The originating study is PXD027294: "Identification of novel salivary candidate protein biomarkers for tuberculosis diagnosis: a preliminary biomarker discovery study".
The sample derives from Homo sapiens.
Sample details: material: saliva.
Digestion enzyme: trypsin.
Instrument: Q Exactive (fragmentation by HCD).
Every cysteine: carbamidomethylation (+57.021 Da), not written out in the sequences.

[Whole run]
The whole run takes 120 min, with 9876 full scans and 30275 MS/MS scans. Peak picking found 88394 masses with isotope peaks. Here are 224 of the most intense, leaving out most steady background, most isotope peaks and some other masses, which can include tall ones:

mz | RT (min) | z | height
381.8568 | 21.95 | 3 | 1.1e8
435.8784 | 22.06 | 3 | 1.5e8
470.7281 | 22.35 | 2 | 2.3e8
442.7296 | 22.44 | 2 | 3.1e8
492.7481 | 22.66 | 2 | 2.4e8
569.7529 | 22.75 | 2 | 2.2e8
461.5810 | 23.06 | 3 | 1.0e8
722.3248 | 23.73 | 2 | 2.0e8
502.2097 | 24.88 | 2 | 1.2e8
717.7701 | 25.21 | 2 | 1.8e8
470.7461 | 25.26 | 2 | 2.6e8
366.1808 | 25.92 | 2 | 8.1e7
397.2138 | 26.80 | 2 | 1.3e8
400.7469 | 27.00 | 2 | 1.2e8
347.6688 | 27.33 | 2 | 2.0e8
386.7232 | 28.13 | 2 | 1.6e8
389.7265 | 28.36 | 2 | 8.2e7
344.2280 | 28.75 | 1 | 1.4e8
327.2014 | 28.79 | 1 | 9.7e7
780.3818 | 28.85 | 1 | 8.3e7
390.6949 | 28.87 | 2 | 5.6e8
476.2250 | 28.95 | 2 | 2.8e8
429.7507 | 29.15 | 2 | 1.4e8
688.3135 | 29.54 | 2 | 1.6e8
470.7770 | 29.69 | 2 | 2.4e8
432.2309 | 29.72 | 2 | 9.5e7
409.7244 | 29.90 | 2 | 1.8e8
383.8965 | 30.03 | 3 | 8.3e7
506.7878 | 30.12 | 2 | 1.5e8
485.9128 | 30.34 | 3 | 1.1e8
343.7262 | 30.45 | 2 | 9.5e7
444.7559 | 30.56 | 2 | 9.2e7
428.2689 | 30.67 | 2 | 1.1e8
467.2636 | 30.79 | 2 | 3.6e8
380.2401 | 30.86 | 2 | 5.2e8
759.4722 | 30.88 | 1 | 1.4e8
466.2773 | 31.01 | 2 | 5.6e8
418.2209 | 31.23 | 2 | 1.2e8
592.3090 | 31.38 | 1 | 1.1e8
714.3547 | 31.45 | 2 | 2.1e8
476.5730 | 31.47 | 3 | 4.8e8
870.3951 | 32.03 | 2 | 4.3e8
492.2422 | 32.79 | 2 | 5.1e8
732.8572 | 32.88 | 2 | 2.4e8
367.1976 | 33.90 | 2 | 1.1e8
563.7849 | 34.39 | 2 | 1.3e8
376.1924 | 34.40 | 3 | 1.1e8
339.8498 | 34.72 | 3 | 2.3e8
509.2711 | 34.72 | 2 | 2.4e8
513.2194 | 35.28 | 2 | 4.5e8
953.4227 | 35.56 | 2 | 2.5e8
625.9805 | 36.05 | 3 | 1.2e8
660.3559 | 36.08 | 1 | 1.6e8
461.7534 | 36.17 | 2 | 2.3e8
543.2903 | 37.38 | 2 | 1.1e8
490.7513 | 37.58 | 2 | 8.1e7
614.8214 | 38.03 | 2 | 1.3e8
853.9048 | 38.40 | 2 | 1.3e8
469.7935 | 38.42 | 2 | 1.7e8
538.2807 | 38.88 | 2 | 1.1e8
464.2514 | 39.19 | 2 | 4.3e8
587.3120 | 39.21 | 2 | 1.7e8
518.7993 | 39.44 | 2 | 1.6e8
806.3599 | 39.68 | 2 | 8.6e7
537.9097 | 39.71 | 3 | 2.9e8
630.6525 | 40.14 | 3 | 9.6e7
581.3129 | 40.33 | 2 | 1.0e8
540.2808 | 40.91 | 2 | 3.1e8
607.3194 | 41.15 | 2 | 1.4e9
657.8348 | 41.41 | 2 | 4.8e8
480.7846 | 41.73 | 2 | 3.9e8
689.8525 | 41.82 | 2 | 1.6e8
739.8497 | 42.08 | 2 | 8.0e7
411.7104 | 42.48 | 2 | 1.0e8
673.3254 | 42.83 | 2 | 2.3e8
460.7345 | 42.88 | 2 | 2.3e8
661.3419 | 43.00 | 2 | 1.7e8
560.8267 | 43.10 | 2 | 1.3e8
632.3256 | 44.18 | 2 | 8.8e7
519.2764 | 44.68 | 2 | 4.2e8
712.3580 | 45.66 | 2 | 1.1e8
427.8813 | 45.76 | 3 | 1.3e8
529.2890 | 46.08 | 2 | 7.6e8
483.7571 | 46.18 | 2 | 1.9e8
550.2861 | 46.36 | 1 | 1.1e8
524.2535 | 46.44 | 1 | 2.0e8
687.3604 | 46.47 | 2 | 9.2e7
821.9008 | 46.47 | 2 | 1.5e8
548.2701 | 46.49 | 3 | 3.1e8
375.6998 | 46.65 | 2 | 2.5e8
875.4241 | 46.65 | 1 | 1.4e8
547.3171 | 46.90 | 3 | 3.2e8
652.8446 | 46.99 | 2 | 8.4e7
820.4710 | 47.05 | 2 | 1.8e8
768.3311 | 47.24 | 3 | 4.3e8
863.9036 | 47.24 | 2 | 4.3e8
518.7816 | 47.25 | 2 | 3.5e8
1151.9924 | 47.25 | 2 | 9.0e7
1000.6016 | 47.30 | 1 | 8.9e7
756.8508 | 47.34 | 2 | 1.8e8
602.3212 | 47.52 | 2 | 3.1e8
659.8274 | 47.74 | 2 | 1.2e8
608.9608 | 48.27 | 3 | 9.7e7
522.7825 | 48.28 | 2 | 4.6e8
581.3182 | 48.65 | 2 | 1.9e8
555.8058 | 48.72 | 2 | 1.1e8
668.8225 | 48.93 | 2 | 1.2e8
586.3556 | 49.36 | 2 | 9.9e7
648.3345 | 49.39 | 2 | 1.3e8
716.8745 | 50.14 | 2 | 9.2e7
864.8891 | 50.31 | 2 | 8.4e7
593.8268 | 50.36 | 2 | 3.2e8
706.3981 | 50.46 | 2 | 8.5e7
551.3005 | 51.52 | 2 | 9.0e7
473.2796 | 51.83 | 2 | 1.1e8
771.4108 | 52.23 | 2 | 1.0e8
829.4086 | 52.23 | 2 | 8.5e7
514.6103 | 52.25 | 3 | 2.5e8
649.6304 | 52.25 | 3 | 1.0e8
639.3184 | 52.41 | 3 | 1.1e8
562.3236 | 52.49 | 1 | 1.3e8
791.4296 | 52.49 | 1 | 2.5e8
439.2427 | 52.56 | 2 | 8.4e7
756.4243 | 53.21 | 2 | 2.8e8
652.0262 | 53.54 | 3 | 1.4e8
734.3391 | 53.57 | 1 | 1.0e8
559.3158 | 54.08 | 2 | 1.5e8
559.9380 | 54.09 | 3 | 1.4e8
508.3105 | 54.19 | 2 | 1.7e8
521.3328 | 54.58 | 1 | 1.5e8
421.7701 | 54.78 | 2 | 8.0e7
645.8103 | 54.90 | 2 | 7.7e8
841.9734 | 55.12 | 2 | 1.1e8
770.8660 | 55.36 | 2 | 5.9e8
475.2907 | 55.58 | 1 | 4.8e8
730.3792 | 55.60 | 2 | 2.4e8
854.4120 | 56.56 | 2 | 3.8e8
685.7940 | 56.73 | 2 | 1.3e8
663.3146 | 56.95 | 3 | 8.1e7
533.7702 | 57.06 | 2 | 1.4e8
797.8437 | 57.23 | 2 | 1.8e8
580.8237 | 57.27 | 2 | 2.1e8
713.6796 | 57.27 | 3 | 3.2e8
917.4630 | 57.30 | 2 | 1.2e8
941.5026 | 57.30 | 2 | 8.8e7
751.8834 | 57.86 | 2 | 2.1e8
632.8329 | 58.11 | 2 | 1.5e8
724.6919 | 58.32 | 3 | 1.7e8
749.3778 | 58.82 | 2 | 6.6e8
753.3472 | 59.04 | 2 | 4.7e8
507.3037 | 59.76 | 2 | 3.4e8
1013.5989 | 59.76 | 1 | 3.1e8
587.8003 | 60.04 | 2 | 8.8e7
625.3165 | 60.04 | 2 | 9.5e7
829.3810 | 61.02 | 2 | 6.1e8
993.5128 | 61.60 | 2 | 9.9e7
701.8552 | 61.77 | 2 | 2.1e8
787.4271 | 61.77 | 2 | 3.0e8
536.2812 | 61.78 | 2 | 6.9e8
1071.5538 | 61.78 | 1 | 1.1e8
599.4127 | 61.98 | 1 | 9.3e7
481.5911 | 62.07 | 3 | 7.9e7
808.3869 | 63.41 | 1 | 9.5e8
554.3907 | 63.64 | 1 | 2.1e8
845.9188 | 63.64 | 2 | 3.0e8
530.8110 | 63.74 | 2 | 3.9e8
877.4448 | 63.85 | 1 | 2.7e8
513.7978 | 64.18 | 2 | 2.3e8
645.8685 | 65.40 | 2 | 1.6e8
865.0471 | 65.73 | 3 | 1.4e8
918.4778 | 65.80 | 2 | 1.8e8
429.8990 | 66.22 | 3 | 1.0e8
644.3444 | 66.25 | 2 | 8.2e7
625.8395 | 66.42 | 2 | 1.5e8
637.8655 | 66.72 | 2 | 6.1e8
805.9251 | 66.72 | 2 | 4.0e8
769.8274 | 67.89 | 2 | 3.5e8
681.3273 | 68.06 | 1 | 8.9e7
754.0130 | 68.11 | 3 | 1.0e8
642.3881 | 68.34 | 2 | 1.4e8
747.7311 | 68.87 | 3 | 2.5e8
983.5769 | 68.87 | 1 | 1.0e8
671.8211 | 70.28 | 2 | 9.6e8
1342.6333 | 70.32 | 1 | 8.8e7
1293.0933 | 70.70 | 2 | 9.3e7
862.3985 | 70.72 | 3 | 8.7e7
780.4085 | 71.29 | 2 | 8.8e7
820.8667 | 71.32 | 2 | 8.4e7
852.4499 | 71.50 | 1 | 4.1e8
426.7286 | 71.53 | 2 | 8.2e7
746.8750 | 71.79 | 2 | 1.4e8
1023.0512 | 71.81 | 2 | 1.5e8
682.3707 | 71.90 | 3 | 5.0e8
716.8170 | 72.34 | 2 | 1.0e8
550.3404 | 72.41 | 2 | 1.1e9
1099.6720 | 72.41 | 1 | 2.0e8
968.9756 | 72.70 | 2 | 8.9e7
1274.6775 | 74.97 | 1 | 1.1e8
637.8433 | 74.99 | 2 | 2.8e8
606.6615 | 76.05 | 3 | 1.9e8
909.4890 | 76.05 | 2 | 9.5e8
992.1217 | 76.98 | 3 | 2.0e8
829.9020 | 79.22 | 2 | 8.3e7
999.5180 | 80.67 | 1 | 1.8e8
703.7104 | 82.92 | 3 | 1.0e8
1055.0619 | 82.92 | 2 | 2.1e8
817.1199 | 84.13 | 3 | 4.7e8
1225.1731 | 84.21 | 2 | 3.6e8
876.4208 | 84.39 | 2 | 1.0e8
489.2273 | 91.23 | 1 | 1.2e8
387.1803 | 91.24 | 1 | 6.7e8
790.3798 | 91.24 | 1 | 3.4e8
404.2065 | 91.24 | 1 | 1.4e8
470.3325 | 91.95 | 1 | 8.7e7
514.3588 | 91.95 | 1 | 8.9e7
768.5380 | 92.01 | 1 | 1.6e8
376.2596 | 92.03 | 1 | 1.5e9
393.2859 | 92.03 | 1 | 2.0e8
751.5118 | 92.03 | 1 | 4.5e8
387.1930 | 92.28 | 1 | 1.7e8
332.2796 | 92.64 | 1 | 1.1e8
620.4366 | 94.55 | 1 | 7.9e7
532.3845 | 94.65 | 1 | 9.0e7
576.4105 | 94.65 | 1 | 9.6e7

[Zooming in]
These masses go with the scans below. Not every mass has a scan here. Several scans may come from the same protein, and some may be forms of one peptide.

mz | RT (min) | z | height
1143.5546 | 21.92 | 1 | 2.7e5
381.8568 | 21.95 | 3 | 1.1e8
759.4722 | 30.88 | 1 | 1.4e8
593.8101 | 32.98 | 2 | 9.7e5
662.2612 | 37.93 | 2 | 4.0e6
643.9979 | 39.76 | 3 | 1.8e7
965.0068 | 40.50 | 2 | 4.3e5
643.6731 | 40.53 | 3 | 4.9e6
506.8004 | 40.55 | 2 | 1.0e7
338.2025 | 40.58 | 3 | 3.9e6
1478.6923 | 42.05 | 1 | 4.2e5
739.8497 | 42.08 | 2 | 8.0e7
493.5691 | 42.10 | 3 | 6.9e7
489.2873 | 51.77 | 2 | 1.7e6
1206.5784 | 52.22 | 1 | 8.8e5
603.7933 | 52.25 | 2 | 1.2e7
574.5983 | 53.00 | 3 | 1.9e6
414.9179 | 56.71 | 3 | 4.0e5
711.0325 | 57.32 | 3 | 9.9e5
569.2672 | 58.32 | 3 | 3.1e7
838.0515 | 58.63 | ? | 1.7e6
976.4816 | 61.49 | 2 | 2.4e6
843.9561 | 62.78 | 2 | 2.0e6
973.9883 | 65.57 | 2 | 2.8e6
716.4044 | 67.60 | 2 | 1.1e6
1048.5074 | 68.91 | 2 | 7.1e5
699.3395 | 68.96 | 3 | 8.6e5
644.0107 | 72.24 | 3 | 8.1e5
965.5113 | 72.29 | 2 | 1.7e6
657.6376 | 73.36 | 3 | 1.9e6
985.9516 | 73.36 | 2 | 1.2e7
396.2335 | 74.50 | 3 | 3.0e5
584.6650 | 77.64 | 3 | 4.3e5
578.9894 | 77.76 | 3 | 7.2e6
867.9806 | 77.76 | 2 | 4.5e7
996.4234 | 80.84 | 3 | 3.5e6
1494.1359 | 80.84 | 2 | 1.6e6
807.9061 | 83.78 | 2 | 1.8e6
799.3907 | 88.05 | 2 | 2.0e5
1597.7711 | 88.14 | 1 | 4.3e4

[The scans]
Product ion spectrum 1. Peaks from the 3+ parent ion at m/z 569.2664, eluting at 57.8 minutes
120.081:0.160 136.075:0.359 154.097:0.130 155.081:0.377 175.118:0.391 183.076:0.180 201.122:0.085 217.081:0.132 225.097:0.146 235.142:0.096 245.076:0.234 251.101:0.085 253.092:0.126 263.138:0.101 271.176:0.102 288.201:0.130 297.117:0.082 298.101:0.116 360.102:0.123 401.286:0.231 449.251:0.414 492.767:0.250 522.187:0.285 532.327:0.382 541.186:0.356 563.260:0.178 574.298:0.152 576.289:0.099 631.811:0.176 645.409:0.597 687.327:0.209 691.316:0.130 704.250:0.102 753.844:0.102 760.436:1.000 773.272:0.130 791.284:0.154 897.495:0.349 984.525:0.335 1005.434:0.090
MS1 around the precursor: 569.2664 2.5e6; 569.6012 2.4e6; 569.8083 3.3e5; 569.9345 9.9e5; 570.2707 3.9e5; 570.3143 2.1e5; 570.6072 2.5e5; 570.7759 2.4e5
Peptide matches:
- QADEDYSHDLMLLR | firm, 99%
Source protein: Kallikrein-1 (KLK1, P06870)
Peak labels: {"175.118": "y1", "288.201": "y2", "401.286": "y3", "532.327": "y4", "645.409": "y5", "760.436": "y6", "897.495": "y7", "449.251": "y7^2", "984.525": "y8", "492.767": "y8^2", "574.298": "y9^2", "631.811": "y10^2", "753.844": "y12^2", "271.176": "y2-NH3", "687.327": "y11-H2O^2", "183.076": "b2-NH3", "297.117": "b3-H2O", "298.101": "b3-NH3", "541.186": "b5-H2O", "704.250": "b6-H2O", "791.284": "b7-H2O", "522.187": "b9-H2O^2", "563.260": "p-H2O^3", "217.081": "internal DE-CO", "225.097": "internal SH", "245.076": "internal DE", "251.101": "internal YS", "253.092": "internal HD", "360.102": "internal DED", "136.075": "immonium Y"}

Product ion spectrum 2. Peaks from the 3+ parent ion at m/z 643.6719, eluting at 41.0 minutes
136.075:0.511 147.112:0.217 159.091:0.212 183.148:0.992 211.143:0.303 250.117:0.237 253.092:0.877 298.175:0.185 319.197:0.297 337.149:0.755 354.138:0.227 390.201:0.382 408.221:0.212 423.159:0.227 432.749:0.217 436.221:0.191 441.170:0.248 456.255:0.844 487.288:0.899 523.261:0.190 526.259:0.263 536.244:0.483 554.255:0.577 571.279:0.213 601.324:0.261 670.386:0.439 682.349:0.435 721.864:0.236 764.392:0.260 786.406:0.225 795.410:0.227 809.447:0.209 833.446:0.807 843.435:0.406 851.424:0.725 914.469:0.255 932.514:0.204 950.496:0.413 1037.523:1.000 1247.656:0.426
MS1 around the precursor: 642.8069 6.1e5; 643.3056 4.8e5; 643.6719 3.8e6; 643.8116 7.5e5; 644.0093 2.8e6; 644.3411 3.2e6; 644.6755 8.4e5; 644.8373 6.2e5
Peptide matches:
- HDTSLKPISVSYNPATAK | firm, 99%
Source protein: Carbonic anhydrase 1 (CA1, P00915)
Peak labels: {"147.112": "y1", "319.197": "y3", "487.288": "y5", "601.324": "y6", "764.392": "y7", "851.424": "y8", "950.496": "y9", "1037.523": "y10", "1247.656": "y12", "253.092": "b2", "354.138": "b3", "441.170": "b4", "554.255": "b5", "682.349": "b6", "390.201": "b7^2", "721.864": "b13^2", "423.159": "b4-H2O", "536.244": "b5-H2O", "526.259": "a5", "183.148": "internal PI-CO", "211.143": "internal PI", "298.175": "internal PIS", "136.075": "immonium Y"}

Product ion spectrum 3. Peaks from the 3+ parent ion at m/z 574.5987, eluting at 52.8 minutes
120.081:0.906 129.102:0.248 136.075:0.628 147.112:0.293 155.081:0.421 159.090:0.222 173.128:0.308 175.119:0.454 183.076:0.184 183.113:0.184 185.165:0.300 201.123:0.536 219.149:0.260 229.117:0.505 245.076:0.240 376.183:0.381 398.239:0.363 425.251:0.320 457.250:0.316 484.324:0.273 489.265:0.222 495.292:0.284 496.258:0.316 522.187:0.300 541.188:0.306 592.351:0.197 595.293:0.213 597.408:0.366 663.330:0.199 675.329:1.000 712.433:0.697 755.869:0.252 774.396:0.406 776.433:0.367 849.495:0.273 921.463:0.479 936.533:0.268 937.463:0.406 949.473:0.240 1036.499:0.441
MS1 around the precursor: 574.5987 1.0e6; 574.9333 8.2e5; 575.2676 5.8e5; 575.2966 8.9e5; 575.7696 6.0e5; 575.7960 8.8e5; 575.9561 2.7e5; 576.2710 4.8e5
Compared with scan 1, the neutral mass is about 16.00 Da heavier. Shared peaks include scan 1's y1. Shifted by that mass, divided by the ion's charge: scan 1's y6 to 776.433, y7^2 to 457.250.
Peptide matches:
- QADEDYSHDLM[Oxidation]LLR | tentative, 60%
Source protein: Kallikrein-1 (KLK1, P06870), if the peptide is right
Peak labels: {"175.119": "y1", "776.433": "y6", "457.250": "y7^2", "484.324": "y4-CH4SO", "597.408": "y5-CH4SO", "712.433": "y6-CH4SO", "849.495": "y7-CH4SO", "425.251": "y7-CH4SO^2", "936.533": "y8-CH4SO", "183.076": "b2-NH3", "541.188": "b5-H2O", "522.187": "b9-H2O^2", "136.075": "immonium Y"}

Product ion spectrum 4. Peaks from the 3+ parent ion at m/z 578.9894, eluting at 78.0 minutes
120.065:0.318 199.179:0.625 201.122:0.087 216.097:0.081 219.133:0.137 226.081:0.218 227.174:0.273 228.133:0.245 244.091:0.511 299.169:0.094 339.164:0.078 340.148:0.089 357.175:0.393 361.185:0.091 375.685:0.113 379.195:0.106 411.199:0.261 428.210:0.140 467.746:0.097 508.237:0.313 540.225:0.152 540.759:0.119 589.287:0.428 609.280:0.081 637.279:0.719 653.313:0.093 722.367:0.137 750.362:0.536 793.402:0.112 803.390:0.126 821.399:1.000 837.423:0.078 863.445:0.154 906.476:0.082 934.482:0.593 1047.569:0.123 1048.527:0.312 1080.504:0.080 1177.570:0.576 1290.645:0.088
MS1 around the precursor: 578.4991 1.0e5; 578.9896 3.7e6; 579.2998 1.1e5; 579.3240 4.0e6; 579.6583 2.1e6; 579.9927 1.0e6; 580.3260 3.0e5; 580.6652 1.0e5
Peptide matches: no confident match

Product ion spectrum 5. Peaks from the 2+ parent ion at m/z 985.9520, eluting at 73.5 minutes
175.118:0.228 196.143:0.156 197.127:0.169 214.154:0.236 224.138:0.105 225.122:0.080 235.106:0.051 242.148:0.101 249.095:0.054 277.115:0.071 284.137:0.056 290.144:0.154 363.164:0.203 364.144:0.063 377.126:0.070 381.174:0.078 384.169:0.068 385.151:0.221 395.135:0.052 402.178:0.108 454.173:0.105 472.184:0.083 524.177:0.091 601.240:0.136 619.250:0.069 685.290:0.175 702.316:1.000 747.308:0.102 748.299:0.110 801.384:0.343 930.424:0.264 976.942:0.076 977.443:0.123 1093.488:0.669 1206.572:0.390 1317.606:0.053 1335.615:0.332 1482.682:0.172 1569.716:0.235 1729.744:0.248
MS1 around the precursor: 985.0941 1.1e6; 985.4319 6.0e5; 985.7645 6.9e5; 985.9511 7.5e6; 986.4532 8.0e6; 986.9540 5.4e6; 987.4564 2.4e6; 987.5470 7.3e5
Peptide matches:
- QLCSFEIYEVPWEDR | firm, 99%
Source protein: Cystatin-S (CST4, P01036)
Peak labels: {"175.118": "y1", "290.144": "y2", "702.316": "y5", "801.384": "y6", "930.424": "y7", "1093.488": "y8", "1206.572": "y9", "1335.615": "y10", "1482.682": "y11", "1569.716": "y12", "1729.744": "y13", "242.148": "b2", "402.178": "b3", "685.290": "y5-NH3", "1317.606": "y10-H2O", "224.138": "b2-H2O", "225.122": "b2-NH3", "384.169": "b3-H2O", "385.151": "b3-NH3", "472.184": "b4-NH3", "619.250": "b5-NH3", "747.308": "b6-H2O", "748.299": "b6-NH3", "214.154": "a2", "976.942": "p-H2O^2", "197.127": "internal VP", "235.106": "internal SF", "277.115": "internal FE", "284.137": "internal PW", "377.126": "internal CSF-H2O", "395.135": "internal CSF", "524.177": "internal CSFE", "977.443": "p-H2O^2 isotope"}

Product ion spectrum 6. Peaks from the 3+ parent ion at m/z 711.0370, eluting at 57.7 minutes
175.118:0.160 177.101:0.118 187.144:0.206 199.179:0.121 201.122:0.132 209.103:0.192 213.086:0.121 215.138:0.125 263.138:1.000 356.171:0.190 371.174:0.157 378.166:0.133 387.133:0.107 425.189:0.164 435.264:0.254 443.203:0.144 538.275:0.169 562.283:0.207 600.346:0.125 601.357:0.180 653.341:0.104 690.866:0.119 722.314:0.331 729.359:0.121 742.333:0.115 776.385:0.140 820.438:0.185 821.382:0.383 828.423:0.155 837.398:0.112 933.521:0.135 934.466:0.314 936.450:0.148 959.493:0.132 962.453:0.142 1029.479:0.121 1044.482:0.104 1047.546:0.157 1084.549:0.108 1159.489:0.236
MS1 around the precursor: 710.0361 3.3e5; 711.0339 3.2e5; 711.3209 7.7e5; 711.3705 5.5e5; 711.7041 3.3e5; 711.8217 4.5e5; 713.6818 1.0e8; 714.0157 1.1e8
Peptide matches:
- TLKPECVQQLLVCSQEAK | good, 90%
Source protein: Cytidine deaminase (CDA, P32320)
Peak labels: {"562.283": "y5", "722.314": "y6", "821.382": "y7", "934.466": "y8", "1047.546": "y9", "215.138": "b2", "729.359": "b6", "828.423": "b7", "1084.549": "b9", "201.122": "y2-NH3", "837.398": "y14-H2O^2", "187.144": "a2", "387.133": "internal PEC"}

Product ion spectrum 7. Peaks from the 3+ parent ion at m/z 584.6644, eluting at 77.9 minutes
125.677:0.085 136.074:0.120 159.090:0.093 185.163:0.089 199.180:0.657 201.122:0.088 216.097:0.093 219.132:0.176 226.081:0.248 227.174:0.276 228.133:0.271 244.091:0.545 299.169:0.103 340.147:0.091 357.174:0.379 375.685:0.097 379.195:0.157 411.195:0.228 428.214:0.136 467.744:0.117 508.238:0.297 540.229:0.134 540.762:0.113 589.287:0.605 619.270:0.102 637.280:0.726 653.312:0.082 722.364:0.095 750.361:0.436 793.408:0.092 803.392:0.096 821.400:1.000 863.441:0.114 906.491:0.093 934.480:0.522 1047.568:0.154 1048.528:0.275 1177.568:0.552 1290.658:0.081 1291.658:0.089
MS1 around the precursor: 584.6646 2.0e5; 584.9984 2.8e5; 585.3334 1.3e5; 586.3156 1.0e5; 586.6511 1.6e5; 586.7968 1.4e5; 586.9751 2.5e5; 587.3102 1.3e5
Peptide matches: no peptide assigned

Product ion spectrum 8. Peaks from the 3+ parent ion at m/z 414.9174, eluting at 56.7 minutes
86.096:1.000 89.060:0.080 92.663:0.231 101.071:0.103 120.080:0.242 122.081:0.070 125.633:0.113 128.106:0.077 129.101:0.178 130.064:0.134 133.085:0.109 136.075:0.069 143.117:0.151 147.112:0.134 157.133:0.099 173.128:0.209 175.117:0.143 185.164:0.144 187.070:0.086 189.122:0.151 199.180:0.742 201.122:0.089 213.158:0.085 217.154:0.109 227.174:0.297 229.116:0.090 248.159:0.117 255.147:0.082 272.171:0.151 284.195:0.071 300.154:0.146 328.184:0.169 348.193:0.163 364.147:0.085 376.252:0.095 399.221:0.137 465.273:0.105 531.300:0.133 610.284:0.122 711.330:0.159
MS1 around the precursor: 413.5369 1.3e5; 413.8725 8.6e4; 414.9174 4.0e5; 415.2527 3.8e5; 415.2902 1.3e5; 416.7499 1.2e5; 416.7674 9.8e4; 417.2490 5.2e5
Peptide matches:
- VLDALQAIK[Carbamyl]TK | tentative, 55%
Source protein: Carbonic anhydrase 1 (CA1, P00915), if the peptide is right
Peak labels: {"147.112": "y1", "248.159": "y2", "213.158": "b2", "328.184": "b3", "399.221": "b4", "129.101": "y1-H2O", "185.164": "a2", "300.154": "internal LDA", "86.096": "immonium L/I", "101.071": "immonium Q"}

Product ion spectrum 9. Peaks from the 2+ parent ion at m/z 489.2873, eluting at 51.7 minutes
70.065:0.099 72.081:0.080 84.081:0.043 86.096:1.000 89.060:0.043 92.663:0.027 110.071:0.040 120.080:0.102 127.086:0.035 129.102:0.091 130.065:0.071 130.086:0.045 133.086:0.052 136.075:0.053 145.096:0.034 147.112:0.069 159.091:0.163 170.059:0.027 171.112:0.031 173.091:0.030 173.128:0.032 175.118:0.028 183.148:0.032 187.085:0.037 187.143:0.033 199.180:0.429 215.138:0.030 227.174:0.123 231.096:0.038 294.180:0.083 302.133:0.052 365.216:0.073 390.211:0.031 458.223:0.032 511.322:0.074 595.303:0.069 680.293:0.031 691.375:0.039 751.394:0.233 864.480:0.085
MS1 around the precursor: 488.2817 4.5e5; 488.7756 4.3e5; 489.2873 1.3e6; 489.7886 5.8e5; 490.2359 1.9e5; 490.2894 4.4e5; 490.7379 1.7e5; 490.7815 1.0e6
Peptide matches:
- ILGVTEAFK | firm, 99%
Source protein: Aspartate aminotransferase, mitochondrial (GOT2, P00505)
Peak labels: {"147.112": "y1", "294.180": "y2", "365.216": "y3", "595.303": "y5", "751.394": "y7", "864.480": "y8", "227.174": "b2", "129.102": "y1-H2O", "130.086": "y1-NH3", "199.180": "a2", "171.112": "internal LG", "231.096": "internal TE", "302.133": "internal TEA", "72.081": "immonium V", "84.081": "immonium K-NH3", "86.096": "immonium L/I", "120.080": "immonium F"}

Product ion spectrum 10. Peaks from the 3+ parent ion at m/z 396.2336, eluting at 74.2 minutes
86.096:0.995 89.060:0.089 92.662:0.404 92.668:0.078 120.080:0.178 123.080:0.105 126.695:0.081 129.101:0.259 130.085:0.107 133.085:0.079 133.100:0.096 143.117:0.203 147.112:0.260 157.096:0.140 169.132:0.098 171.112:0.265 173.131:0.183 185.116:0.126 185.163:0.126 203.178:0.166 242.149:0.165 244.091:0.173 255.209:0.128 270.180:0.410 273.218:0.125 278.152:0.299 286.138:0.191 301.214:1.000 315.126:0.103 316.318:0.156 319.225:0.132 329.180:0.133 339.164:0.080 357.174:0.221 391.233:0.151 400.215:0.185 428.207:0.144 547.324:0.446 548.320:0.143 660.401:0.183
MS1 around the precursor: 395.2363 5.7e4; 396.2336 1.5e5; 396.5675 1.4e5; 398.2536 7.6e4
Peptide matches:
- ADGLAVIGVLMK | firm, 99%
Source protein: Carbonic anhydrase 1 (CA1, P00915)
Peak labels: {"147.112": "y1", "278.152": "y2", "391.233": "y3", "547.324": "y5", "660.401": "y6", "244.091": "b3", "357.174": "b4", "428.207": "b5", "129.101": "y1-H2O", "130.085": "y1-NH3", "339.164": "b4-H2O", "329.180": "a4", "400.215": "a5", "242.149": "internal GLA", "270.180": "internal VIG", "286.138": "internal DGL", "86.096": "immonium L/I"}

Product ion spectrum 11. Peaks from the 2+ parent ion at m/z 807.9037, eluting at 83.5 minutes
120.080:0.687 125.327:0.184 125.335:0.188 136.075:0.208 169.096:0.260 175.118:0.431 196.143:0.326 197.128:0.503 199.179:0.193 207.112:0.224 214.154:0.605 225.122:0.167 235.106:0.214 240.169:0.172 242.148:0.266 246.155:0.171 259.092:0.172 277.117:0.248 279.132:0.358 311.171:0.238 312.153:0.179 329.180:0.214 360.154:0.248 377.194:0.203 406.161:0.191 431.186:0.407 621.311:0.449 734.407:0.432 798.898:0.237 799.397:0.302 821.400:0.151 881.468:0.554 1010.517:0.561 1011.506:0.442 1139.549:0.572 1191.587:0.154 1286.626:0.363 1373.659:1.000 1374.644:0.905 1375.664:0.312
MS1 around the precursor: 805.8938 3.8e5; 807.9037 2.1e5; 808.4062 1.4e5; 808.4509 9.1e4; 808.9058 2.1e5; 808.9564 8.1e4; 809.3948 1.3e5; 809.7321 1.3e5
Peptide matches:
- QLSFEEFIMLMAR | firm, 99%
Source protein: Protein S100-A9 (S100A9, P06702)
Peak labels: {"175.118": "y1", "246.155": "y2", "377.194": "y3", "621.311": "y5", "734.407": "y6", "881.468": "y7", "1010.517": "y8", "1139.549": "y9", "1286.626": "y10", "1373.659": "y11", "242.148": "b2", "329.180": "b3", "225.122": "b2-NH3", "311.171": "b3-H2O", "312.153": "b3-NH3", "214.154": "a2", "798.898": "p-H2O^2", "799.397": "p-NH3^2", "207.112": "internal SF-CO", "235.106": "internal SF", "259.092": "internal EE", "277.117": "internal FE", "406.161": "internal FEE", "120.080": "immonium F"}

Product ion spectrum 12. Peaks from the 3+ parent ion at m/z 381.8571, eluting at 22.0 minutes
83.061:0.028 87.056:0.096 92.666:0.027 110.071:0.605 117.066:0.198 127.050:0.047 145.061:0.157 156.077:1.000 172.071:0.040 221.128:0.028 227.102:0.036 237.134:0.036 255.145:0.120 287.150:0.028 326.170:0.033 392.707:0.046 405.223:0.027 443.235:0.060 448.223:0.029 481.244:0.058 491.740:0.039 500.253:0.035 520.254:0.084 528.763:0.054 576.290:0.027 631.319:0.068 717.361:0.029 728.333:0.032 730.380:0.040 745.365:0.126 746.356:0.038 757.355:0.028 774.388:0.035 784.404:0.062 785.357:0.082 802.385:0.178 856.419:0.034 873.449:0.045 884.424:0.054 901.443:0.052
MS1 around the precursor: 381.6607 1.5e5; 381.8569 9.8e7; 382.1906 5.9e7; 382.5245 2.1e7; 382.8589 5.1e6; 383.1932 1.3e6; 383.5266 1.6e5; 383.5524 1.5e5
Peptide matches:
- SGPQHIPHDR | good, 85%
Source protein: Isoform 3 of E3 ubiquitin-protein ligase RNF170 (RNF170, Q96K19-3)
Peak labels: {"774.388": "y6", "500.253": "y8^2", "528.763": "y9^2", "145.061": "b2", "717.361": "b7", "757.355": "y6-NH3", "884.424": "y7-H2O", "491.740": "y8-NH3^2", "520.254": "y9-NH3^2", "127.050": "b2-H2O", "117.066": "a2", "110.071": "immonium H"}

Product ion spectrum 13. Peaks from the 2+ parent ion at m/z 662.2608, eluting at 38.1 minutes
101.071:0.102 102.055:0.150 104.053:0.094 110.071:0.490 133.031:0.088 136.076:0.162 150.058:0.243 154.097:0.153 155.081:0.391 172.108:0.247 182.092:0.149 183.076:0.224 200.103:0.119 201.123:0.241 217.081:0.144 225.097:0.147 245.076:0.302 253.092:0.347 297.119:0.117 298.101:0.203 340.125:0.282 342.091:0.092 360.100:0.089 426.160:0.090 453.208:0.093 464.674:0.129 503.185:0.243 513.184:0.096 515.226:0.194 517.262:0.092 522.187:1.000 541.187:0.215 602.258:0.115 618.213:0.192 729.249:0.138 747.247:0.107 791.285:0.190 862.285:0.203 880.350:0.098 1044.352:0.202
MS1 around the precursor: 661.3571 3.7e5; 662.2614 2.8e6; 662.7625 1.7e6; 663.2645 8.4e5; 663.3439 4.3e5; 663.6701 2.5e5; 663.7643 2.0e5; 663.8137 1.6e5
Against scan 1, this peptide measures about 382.27 Da lighter. Moved by the same mass: that scan's y4 to 150.058 (y1 here), y7 to 515.226 (y4 here), y8 to 602.258 (y5 here).
Peptide matches:
- QADEDYSHDLM | firm, 99%
Source protein: Kallikrein-1 (KLK1, P06870)
Peak labels: {"150.058": "y1", "515.226": "y4", "602.258": "y5", "880.350": "y7", "200.103": "b2", "182.092": "b2-H2O", "183.076": "b2-NH3", "297.119": "b3-H2O", "298.101": "b3-NH3", "426.160": "b4-H2O", "541.187": "b5-H2O", "791.285": "b7-H2O", "464.674": "b8-H2O^2", "1044.352": "b9-NH3", "522.187": "b9-H2O^2", "101.071": "a1", "172.108": "a2", "217.081": "internal DE-CO", "225.097": "internal SH", "245.076": "internal DE", "253.092": "internal HD", "340.125": "internal SHD", "342.091": "internal DED-H2O", "360.100": "internal DED", "453.208": "internal SHDL", "503.185": "internal DYSH", "102.055": "immonium E", "104.053": "immonium M", "110.071": "immonium H", "136.076": "immonium Y"}

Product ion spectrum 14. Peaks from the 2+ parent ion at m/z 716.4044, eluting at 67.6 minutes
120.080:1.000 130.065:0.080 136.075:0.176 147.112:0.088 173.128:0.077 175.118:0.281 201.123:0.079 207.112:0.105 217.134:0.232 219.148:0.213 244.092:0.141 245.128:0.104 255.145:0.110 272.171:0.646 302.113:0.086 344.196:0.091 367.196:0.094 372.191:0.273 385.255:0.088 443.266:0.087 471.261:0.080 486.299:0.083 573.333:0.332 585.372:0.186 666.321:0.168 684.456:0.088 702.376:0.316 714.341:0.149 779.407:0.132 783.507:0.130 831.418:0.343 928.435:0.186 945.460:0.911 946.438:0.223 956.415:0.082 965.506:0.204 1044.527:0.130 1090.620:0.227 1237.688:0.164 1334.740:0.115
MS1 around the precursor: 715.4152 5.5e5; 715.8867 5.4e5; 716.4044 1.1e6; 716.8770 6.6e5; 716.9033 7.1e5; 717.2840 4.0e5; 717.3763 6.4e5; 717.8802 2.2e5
Peptide matches:
- PPFGSYVVPITVR | firm, 99%
Source protein: Desmocollin-2 (DSC2, Q02487)
Peak labels: {"175.118": "y1", "585.372": "y5", "783.507": "y7", "1090.620": "y10", "1237.688": "y11", "1334.740": "y12", "120.080": "immonium F", "136.075": "immonium Y"}

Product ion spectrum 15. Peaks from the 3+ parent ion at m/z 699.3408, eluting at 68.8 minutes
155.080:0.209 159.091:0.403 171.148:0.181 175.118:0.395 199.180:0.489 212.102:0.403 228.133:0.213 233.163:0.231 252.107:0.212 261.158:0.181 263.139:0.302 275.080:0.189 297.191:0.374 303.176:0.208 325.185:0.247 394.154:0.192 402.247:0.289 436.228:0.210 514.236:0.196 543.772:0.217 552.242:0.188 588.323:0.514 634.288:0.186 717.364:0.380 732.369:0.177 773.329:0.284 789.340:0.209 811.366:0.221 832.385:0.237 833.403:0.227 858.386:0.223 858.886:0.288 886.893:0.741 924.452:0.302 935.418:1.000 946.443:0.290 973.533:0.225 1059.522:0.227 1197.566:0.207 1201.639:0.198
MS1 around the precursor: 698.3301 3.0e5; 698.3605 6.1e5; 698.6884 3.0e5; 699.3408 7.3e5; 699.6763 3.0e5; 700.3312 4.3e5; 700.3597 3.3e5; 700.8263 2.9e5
Peptide matches:
- IIPGGIYDADLNDEWVQR and a sodium ion in place of a proton (+21.982 Da), position not fixed by the fragments | good, 90%
Source protein: Cystatin-S (CST4, P01036)
Peak labels: {"175.118": "y1", "303.176": "y2", "402.247": "y3", "588.323": "y4", "717.364": "y5", "832.385": "y6", "946.443": "y7", "1059.522": "y8", "773.329": "y12^2", "858.386": "y14^2", "886.893": "y15^2", "935.418": "y16^2", "199.180": "a2", "155.080": "internal PG", "212.102": "internal PGG", "228.133": "internal LN", "325.185": "internal IPGG", "159.091": "immonium W", "858.886": "y14^2 isotope"}

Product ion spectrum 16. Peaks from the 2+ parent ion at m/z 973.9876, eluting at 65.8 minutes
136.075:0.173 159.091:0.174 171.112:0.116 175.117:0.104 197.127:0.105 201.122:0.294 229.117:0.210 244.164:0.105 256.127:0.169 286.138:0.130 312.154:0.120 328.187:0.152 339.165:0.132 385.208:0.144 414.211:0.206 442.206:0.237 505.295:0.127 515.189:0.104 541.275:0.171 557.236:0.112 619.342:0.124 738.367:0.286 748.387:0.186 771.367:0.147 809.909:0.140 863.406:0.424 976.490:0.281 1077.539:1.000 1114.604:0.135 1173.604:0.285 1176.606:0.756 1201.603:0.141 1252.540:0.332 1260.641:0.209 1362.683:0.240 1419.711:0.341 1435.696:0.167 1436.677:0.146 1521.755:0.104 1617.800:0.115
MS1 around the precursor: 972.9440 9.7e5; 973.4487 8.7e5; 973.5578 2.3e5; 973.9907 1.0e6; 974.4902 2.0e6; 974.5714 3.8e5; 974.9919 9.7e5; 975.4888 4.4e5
Peptide matches:
- LTDPTGWVTIDENTGSIK | firm, 99%
Source protein: Desmocollin-2 (DSC2, Q02487)
Peak labels: {"505.295": "y5", "619.342": "y6", "748.387": "y7", "863.406": "y8", "976.490": "y9", "1077.539": "y10", "1176.606": "y11", "1362.683": "y12", "1419.711": "y13", "1617.800": "y15", "771.367": "b7", "197.127": "b2-H2O", "312.154": "b3-H2O", "201.122": "internal VT", "229.117": "internal ID", "256.127": "internal PTG", "442.206": "internal PTGW", "541.275": "internal PTGWV", "159.091": "immonium W"}

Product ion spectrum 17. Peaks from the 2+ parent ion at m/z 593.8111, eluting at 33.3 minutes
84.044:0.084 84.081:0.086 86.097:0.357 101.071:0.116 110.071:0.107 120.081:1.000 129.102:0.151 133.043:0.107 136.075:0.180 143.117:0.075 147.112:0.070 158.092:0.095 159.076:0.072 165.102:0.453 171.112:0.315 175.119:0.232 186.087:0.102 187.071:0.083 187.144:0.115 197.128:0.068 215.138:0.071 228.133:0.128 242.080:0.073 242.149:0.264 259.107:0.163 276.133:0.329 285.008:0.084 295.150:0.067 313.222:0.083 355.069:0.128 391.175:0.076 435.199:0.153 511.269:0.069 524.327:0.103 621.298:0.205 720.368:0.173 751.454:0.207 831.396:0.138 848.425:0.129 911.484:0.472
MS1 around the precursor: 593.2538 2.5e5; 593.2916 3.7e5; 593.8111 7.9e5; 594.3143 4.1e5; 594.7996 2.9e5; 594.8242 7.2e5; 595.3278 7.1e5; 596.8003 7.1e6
Peptide matches:
- FQCGGILVHR | good, 85%
Source protein: Kallikrein-1 (KLK1, P06870)
Peak labels: {"175.119": "y1", "524.327": "y4", "751.454": "y7", "911.484": "y8", "276.133": "b2", "158.092": "y1-NH3", "295.150": "y2-NH3", "259.107": "b2-NH3", "143.117": "internal GI-CO", "171.112": "internal GI", "228.133": "internal GGI", "84.044": "immonium Q-NH3", "86.097": "immonium L/I", "101.071": "immonium Q", "110.071": "immonium H", "120.081": "immonium F", "133.043": "immonium C(cam)"}

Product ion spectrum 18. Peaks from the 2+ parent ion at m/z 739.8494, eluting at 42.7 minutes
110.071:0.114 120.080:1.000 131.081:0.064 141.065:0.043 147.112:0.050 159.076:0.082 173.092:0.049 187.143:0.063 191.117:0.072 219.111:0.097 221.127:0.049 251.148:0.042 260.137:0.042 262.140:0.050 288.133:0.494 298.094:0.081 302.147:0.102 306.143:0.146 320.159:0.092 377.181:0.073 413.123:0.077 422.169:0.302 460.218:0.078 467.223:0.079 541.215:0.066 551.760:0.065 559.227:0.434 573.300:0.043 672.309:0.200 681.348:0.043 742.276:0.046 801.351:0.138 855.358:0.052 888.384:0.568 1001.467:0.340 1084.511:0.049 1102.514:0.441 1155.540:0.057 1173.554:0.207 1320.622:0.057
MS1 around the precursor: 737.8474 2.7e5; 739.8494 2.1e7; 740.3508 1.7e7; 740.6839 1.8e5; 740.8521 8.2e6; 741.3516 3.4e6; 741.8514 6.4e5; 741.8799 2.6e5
Peptide matches:
- GTFATLSELHCDK | firm, 99%
Source protein: Hemoglobin subunit beta (HBB, P68871) (or a close relative)
Peak labels: {"147.112": "y1", "262.140": "y2", "422.169": "y3", "559.227": "y4", "672.309": "y5", "801.351": "y6", "888.384": "y7", "1001.467": "y8", "1102.514": "y9", "551.760": "y9^2", "1173.554": "y10", "1320.622": "y11", "159.076": "b2", "306.143": "b3", "377.181": "b4", "541.215": "y4-H2O", "1084.511": "y9-H2O", "1155.540": "y10-H2O", "141.065": "b2-H2O", "288.133": "b3-H2O", "460.218": "b5-H2O", "573.300": "b6-H2O", "131.081": "a2", "173.092": "internal AT", "191.117": "internal FA-CO", "219.111": "internal FA", "251.148": "internal LH", "298.094": "internal HC", "302.147": "internal TFA-H2O", "320.159": "internal TFA", "413.123": "internal HCD", "467.223": "internal SELH", "110.071": "immonium H", "120.080": "immonium F"}

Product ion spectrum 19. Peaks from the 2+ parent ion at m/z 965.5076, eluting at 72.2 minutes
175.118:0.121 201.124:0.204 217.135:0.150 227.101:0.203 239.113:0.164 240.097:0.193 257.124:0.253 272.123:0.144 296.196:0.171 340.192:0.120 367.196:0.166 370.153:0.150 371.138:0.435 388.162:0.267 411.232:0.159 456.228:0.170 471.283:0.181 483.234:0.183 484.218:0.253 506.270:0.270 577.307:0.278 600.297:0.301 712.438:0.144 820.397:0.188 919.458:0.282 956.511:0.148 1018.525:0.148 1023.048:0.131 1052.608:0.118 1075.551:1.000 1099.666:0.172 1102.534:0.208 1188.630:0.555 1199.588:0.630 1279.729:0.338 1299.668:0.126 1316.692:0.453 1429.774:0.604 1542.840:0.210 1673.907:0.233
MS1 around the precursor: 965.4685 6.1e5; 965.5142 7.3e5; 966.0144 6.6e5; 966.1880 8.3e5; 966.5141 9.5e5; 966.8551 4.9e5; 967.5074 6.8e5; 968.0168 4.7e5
Peptide matches:
- QQMILQIGVVNEAPFSR | good, 90%
Source protein: Desmocollin-2 (DSC2, Q02487)
Peak labels: {"175.118": "y1", "506.270": "y4", "577.307": "y5", "820.397": "y7", "919.458": "y8", "1018.525": "y9", "1075.551": "y10", "1188.630": "y11", "1316.692": "y12", "1429.774": "y13", "1542.840": "y14", "1673.907": "y15", "257.124": "b2", "388.162": "b3", "1299.668": "y12-NH3", "239.113": "b2-H2O", "240.097": "b2-NH3", "370.153": "b3-H2O", "371.138": "b3-NH3", "483.234": "b4-H2O", "484.218": "b4-NH3", "956.511": "p-H2O^2"}

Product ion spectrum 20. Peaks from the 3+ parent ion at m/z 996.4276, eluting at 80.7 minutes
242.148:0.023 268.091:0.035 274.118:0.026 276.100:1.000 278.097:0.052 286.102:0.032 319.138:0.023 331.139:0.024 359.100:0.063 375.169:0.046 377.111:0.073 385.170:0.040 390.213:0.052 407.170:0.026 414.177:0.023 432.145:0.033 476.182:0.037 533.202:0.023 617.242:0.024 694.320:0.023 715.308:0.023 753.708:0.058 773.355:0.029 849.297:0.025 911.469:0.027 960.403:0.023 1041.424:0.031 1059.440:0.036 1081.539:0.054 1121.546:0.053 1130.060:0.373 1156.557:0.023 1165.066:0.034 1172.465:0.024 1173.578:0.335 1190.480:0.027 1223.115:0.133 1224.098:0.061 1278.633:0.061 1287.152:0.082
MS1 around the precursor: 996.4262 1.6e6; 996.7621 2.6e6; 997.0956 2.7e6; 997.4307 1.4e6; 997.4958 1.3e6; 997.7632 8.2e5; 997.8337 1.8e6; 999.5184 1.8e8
Peptide matches:
- DTCVGDSGGPLMCDGVLQGVTSWGYVPC | good, 90%
Source protein: Kallikrein-1 (KLK1, P06870)
Peak labels: {"276.100": "y2", "375.169": "y3", "377.111": "b3", "476.182": "b4", "533.202": "b5", "849.297": "b9", "1059.440": "b11", "1190.480": "b12", "359.100": "b3-H2O", "1041.424": "b11-H2O", "1172.465": "b12-H2O", "242.148": "internal LQ", "274.118": "internal SW", "331.139": "internal SWG", "407.170": "internal WGY", "617.242": "internal PLMCD"}

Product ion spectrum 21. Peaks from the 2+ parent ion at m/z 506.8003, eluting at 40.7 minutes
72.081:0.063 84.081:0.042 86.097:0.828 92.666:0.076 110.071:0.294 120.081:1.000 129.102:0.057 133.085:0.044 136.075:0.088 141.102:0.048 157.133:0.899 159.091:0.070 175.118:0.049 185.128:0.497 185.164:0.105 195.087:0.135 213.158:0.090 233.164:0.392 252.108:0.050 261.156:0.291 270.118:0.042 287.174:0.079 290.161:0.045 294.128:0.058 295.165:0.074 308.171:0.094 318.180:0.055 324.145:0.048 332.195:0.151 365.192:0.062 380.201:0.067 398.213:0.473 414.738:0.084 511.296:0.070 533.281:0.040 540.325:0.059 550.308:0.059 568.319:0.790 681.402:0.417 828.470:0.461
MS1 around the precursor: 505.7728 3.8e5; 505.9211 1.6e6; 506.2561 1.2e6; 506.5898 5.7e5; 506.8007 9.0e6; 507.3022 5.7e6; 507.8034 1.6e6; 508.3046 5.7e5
Peptide matches:
- ALFLGIHGGK | firm, 99%
Source protein: Interleukin-1 receptor antagonist protein (IL1RN, P18510)
Peak labels: {"261.156": "y3", "398.213": "y4", "511.296": "y5", "568.319": "y6", "681.402": "y7", "828.470": "y8", "414.738": "y8^2", "185.128": "b2", "332.195": "b3", "129.102": "y1-H2O", "380.201": "y4-H2O", "157.133": "a2", "195.087": "internal HG", "252.108": "internal HGG", "308.171": "internal GIH", "318.180": "internal FLG", "365.192": "internal GIHG", "84.081": "immonium K-NH3", "86.097": "immonium L/I", "110.071": "immonium H", "120.081": "immonium F"}

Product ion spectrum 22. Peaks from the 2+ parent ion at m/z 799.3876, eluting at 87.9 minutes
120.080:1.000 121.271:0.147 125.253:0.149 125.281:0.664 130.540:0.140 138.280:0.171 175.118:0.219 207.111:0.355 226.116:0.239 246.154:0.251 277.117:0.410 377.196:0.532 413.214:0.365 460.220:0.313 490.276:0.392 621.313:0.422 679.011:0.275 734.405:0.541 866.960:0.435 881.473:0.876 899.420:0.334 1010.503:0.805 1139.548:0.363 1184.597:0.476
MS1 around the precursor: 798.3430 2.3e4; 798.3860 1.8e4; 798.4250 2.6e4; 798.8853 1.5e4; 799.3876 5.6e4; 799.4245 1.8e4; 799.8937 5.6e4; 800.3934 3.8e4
Relative to scan 11, the neutral mass is about 17.03 Da lighter. Shared peaks include that scan's y1, y2, y3, y5, y6, y7, y8 and y9.
Peptide matches:
- [Gln->pyro-Glu]-QLSFEEFIMLMAR | firm, 99%
Source protein: Protein S100-A9 (S100A9, P06702)
Peak labels: {"175.118": "y1", "246.154": "y2", "377.196": "y3", "490.276": "y4", "621.313": "y5", "734.405": "y6", "881.473": "y7", "1010.503": "y8", "1139.548": "y9", "207.111": "b2-H2O", "277.117": "internal FE", "120.080": "immonium F"}

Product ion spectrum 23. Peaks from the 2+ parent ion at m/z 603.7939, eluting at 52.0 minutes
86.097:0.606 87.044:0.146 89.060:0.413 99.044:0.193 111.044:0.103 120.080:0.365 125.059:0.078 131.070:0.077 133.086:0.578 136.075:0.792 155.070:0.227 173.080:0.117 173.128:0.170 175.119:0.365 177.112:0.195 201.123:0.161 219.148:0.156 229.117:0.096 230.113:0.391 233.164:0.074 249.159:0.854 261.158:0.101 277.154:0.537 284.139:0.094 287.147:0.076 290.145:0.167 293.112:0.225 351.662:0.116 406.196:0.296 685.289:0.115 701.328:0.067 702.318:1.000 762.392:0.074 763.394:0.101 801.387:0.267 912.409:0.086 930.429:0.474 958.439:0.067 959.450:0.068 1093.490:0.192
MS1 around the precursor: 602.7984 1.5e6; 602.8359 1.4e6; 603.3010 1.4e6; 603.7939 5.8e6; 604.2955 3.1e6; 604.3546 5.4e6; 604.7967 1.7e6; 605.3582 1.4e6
Relative to scan 5, this peptide measures about 764.32 Da lighter. Recurring here: that scan's y1, y2, y5, y6, y7 and y8.
Peptide matches:
- IYEVPWEDR | firm, 99%
Source protein: Cystatin-S (CST4, P01036) (or a close relative)
Peak labels: {"175.119": "y1", "290.145": "y2", "702.318": "y5", "351.662": "y5^2", "801.387": "y6", "930.429": "y7", "1093.490": "y8", "277.154": "b2", "406.196": "b3", "685.289": "y5-NH3", "249.159": "a2", "201.123": "internal EV-CO", "229.117": "internal EV", "284.139": "internal PW", "293.112": "internal YE", "86.097": "immonium L/I", "136.075": "immonium Y"}

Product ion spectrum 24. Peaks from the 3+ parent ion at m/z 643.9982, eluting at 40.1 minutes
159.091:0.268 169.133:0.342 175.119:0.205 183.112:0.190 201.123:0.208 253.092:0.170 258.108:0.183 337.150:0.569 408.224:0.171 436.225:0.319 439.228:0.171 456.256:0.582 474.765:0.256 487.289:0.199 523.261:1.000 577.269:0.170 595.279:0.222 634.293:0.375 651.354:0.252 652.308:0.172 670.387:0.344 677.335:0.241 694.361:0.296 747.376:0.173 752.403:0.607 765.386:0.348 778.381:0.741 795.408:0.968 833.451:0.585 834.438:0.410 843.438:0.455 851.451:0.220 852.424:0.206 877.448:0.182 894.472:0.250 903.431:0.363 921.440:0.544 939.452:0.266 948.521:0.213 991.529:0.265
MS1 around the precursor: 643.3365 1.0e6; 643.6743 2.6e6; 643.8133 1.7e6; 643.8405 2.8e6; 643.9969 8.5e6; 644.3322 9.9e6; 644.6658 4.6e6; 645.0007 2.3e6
Peptide matches:
- HDTSLKPISVSYN[Deamidated]PATAK | speculative, 35%
Source protein: Carbonic anhydrase 1 (CA1, P00915), if the peptide is right
Peak labels: {"487.289": "y5", "765.386": "y7", "852.424": "y8", "253.092": "b2", "201.123": "y2-NH3", "747.376": "y7-H2O"}

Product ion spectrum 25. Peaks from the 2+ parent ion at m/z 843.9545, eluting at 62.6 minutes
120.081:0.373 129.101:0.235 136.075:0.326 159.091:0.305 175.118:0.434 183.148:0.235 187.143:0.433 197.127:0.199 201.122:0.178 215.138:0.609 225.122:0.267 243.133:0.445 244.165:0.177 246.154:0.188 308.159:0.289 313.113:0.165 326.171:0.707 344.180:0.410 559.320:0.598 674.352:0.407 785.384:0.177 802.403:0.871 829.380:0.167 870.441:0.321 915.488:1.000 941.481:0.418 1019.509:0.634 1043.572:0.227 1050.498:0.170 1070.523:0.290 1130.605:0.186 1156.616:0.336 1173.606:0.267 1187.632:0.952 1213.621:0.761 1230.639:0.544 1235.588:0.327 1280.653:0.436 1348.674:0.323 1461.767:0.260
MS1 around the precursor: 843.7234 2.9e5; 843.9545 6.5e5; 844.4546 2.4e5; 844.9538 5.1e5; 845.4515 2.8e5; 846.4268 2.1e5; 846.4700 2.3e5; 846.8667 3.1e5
Peptide matches:
- ELTIGSK[Carbamyl]LQDAEIAR | good, 85%
Source protein: Protein S100-A6 (S100A6, P06703)
Peak labels: {"175.118": "y1", "246.154": "y2", "559.320": "y5", "674.352": "y6", "802.403": "y7", "915.488": "y8", "1173.606": "y10", "1230.639": "y11", "243.133": "b2", "344.180": "b3", "785.384": "y7-NH3", "1213.621": "y11-NH3", "225.122": "b2-H2O", "326.171": "b3-H2O", "215.138": "a2"}

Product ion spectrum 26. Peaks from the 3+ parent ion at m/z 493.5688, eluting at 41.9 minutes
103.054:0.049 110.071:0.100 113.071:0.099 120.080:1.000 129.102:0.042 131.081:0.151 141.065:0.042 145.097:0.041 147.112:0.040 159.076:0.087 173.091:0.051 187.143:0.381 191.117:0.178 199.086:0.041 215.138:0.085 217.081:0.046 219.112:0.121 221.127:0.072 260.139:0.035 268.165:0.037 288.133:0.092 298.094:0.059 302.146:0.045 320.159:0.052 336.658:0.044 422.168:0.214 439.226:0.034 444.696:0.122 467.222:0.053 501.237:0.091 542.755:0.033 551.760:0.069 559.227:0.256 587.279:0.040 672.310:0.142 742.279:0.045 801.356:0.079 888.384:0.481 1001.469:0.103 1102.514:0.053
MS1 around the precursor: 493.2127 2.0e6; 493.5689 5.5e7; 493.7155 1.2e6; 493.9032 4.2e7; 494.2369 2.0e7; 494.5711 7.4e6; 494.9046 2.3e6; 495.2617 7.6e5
The same neutral mass as scan 18, in a different charge state. Shared peaks include that scan's y3, y4, y5, y6, y7, y8, y9 and y9^2.
Peptide matches:
- GTFATLSELHCDK | firm, 99%
Source protein: Hemoglobin subunit beta (HBB, P68871) (or a close relative)
Peak labels: {"147.112": "y1", "422.168": "y3", "559.227": "y4", "672.310": "y5", "336.658": "y5^2", "801.356": "y6", "888.384": "y7", "444.696": "y7^2", "1001.469": "y8", "501.237": "y8^2", "1102.514": "y9", "551.760": "y9^2", "587.279": "y10^2", "159.076": "b2", "129.102": "y1-H2O", "542.755": "y9-H2O^2", "141.065": "b2-H2O", "288.133": "b3-H2O", "131.081": "a2", "145.097": "internal AT-CO", "173.091": "internal AT", "187.143": "internal TL-CO", "191.117": "internal FA-CO", "215.138": "internal TL", "217.081": "internal SE", "219.112": "internal FA", "298.094": "internal HC", "320.159": "internal TFA", "467.222": "internal SELH", "110.071": "immonium H", "120.080": "immonium F"}

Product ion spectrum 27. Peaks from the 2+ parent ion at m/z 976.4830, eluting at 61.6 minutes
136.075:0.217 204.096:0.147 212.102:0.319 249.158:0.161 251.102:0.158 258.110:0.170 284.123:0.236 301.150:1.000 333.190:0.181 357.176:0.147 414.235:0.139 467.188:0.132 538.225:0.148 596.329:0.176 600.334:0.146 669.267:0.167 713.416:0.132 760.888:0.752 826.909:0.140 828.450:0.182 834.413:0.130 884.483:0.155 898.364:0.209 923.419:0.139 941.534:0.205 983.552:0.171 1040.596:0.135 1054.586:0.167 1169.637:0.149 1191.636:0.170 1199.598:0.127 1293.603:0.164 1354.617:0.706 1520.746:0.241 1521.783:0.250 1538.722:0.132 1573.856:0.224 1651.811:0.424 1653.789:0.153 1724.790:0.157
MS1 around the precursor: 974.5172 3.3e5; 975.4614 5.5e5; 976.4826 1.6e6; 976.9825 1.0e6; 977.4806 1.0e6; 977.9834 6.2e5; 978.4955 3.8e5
Peptide matches:
- KVADALTNAVAHVDDMPNA | firm, 99%
Source protein: Hemoglobin subunit alpha (HBA1, P69905) (or a close relative)
Peak labels: {"204.096": "y2", "301.150": "y3", "898.364": "y8", "1354.617": "y13", "1538.722": "y15", "1724.790": "y17", "414.235": "b4", "884.483": "b9", "983.552": "b10", "1054.586": "b11", "1191.636": "b12", "596.329": "b12^2", "760.888": "b15^2", "1651.811": "b16", "284.123": "y3-NH3", "212.102": "internal PN", "258.110": "internal ADA", "357.176": "internal VADA", "467.188": "internal HVDD"}

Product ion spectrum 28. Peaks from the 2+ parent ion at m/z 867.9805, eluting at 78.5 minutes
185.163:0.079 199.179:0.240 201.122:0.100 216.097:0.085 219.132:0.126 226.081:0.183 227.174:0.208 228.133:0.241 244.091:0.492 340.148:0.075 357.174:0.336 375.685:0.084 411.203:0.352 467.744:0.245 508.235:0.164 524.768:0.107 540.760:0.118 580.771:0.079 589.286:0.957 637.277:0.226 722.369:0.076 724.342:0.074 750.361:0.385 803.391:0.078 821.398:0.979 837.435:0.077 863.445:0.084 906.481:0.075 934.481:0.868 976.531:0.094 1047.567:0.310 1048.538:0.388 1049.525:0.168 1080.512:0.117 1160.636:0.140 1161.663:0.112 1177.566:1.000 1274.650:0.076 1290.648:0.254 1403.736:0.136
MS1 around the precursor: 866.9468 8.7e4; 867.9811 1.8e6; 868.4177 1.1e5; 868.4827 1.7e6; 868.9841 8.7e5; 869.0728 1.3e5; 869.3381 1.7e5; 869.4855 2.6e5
Peptide matches: unassigned

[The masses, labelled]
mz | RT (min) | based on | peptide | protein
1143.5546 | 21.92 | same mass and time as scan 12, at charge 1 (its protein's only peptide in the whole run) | SGPQHIPHDR | RNF170 (rests on one peptide)
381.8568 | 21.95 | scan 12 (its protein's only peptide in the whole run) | SGPQHIPHDR | RNF170 (rests on one peptide)
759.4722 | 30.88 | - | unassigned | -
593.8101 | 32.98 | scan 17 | FQCGGILVHR | KLK1
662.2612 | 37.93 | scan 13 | QADEDYSHDLM | KLK1
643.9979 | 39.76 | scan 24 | HDTSLKPISVSYN[Deamidated]PATAK (only a guess) | CA1, if the peptide is right
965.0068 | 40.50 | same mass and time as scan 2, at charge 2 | HDTSLKPISVSYNPATAK | CA1
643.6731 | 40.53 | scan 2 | HDTSLKPISVSYNPATAK | CA1
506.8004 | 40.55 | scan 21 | ALFLGIHGGK | IL1RN
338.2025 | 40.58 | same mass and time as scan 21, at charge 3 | ALFLGIHGGK | IL1RN
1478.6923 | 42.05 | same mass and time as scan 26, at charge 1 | GTFATLSELHCDK | HBB (or a close relative)
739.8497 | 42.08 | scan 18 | GTFATLSELHCDK | HBB (or a close relative)
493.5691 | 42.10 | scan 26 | GTFATLSELHCDK | HBB (or a close relative)
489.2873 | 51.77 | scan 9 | ILGVTEAFK | GOT2
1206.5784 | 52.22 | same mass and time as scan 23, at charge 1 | IYEVPWEDR | CST4 (or a close relative)
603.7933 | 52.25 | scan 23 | IYEVPWEDR | CST4 (or a close relative)
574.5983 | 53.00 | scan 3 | QADEDYSHDLM[Oxidation]LLR (uncertain) | KLK1, if the peptide is right
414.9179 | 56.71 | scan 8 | VLDALQAIK[Carbamyl]TK (uncertain) | CA1, if the peptide is right
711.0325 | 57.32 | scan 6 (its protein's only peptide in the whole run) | TLKPECVQQLLVCSQEAK | CDA (rests on one peptide)
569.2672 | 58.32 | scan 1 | QADEDYSHDLMLLR | KLK1
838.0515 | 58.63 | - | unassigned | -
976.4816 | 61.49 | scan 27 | KVADALTNAVAHVDDMPNA | HBA1 (or a close relative)
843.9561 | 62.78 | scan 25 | ELTIGSK[Carbamyl]LQDAEIAR | S100A6
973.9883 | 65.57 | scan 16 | LTDPTGWVTIDENTGSIK | DSC2
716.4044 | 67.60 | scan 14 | PPFGSYVVPITVR | DSC2
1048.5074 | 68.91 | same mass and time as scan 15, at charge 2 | IIPGGIYDADLNDEWVQR with a sodium ion in place of a proton (+21.982 Da); the site is not settled | CST4
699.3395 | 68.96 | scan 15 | IIPGGIYDADLNDEWVQR with a sodium ion in place of a proton (+21.982 Da) (unlocalised) | CST4
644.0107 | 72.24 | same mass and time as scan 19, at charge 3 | QQMILQIGVVNEAPFSR | DSC2
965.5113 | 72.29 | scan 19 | QQMILQIGVVNEAPFSR | DSC2
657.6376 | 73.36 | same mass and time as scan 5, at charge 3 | QLCSFEIYEVPWEDR | CST4
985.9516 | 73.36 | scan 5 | QLCSFEIYEVPWEDR | CST4
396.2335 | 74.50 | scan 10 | ADGLAVIGVLMK | CA1
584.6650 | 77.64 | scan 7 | unassigned | -
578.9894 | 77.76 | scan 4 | unassigned | -
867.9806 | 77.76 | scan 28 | unassigned | -
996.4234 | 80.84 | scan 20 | DTCVGDSGGPLMCDGVLQGVTSWGYVPC | KLK1
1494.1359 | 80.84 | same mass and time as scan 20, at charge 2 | DTCVGDSGGPLMCDGVLQGVTSWGYVPC | KLK1
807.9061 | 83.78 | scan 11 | QLSFEEFIMLMAR | S100A9
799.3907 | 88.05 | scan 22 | [Gln->pyro-Glu]-QLSFEEFIMLMAR | S100A9
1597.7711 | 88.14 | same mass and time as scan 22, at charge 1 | [Gln->pyro-Glu]-QLSFEEFIMLMAR | S100A9

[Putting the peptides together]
- Scans 1, 13, 17 and 20: 4 peptides of Kallikrein-1 (KLK1, P06870). These scans cover residues 48-57, 112-125 and 208-235 of its 262 residues. Scan 3 may belong here too.
- Scans 2 and 10: 2 peptides of Carbonic anhydrase 1 (CA1, P00915). These scans cover residues 41-58 and 139-150 of its 261 residues. Scans 8 and 24 may belong here too.
- Scans 5, 15 and 23: 3 peptides of Cystatin-S (CST4, P01036). These scans cover residues 29-46 and 116-130 of its 141 residues. 1 of the peptides could also come from a close relative.
- Scans 14, 16 and 19: 3 peptides of Desmocollin-2 (DSC2, Q02487). These scans cover residues 429-445, 511-528 and 641-653 of its 901 residues.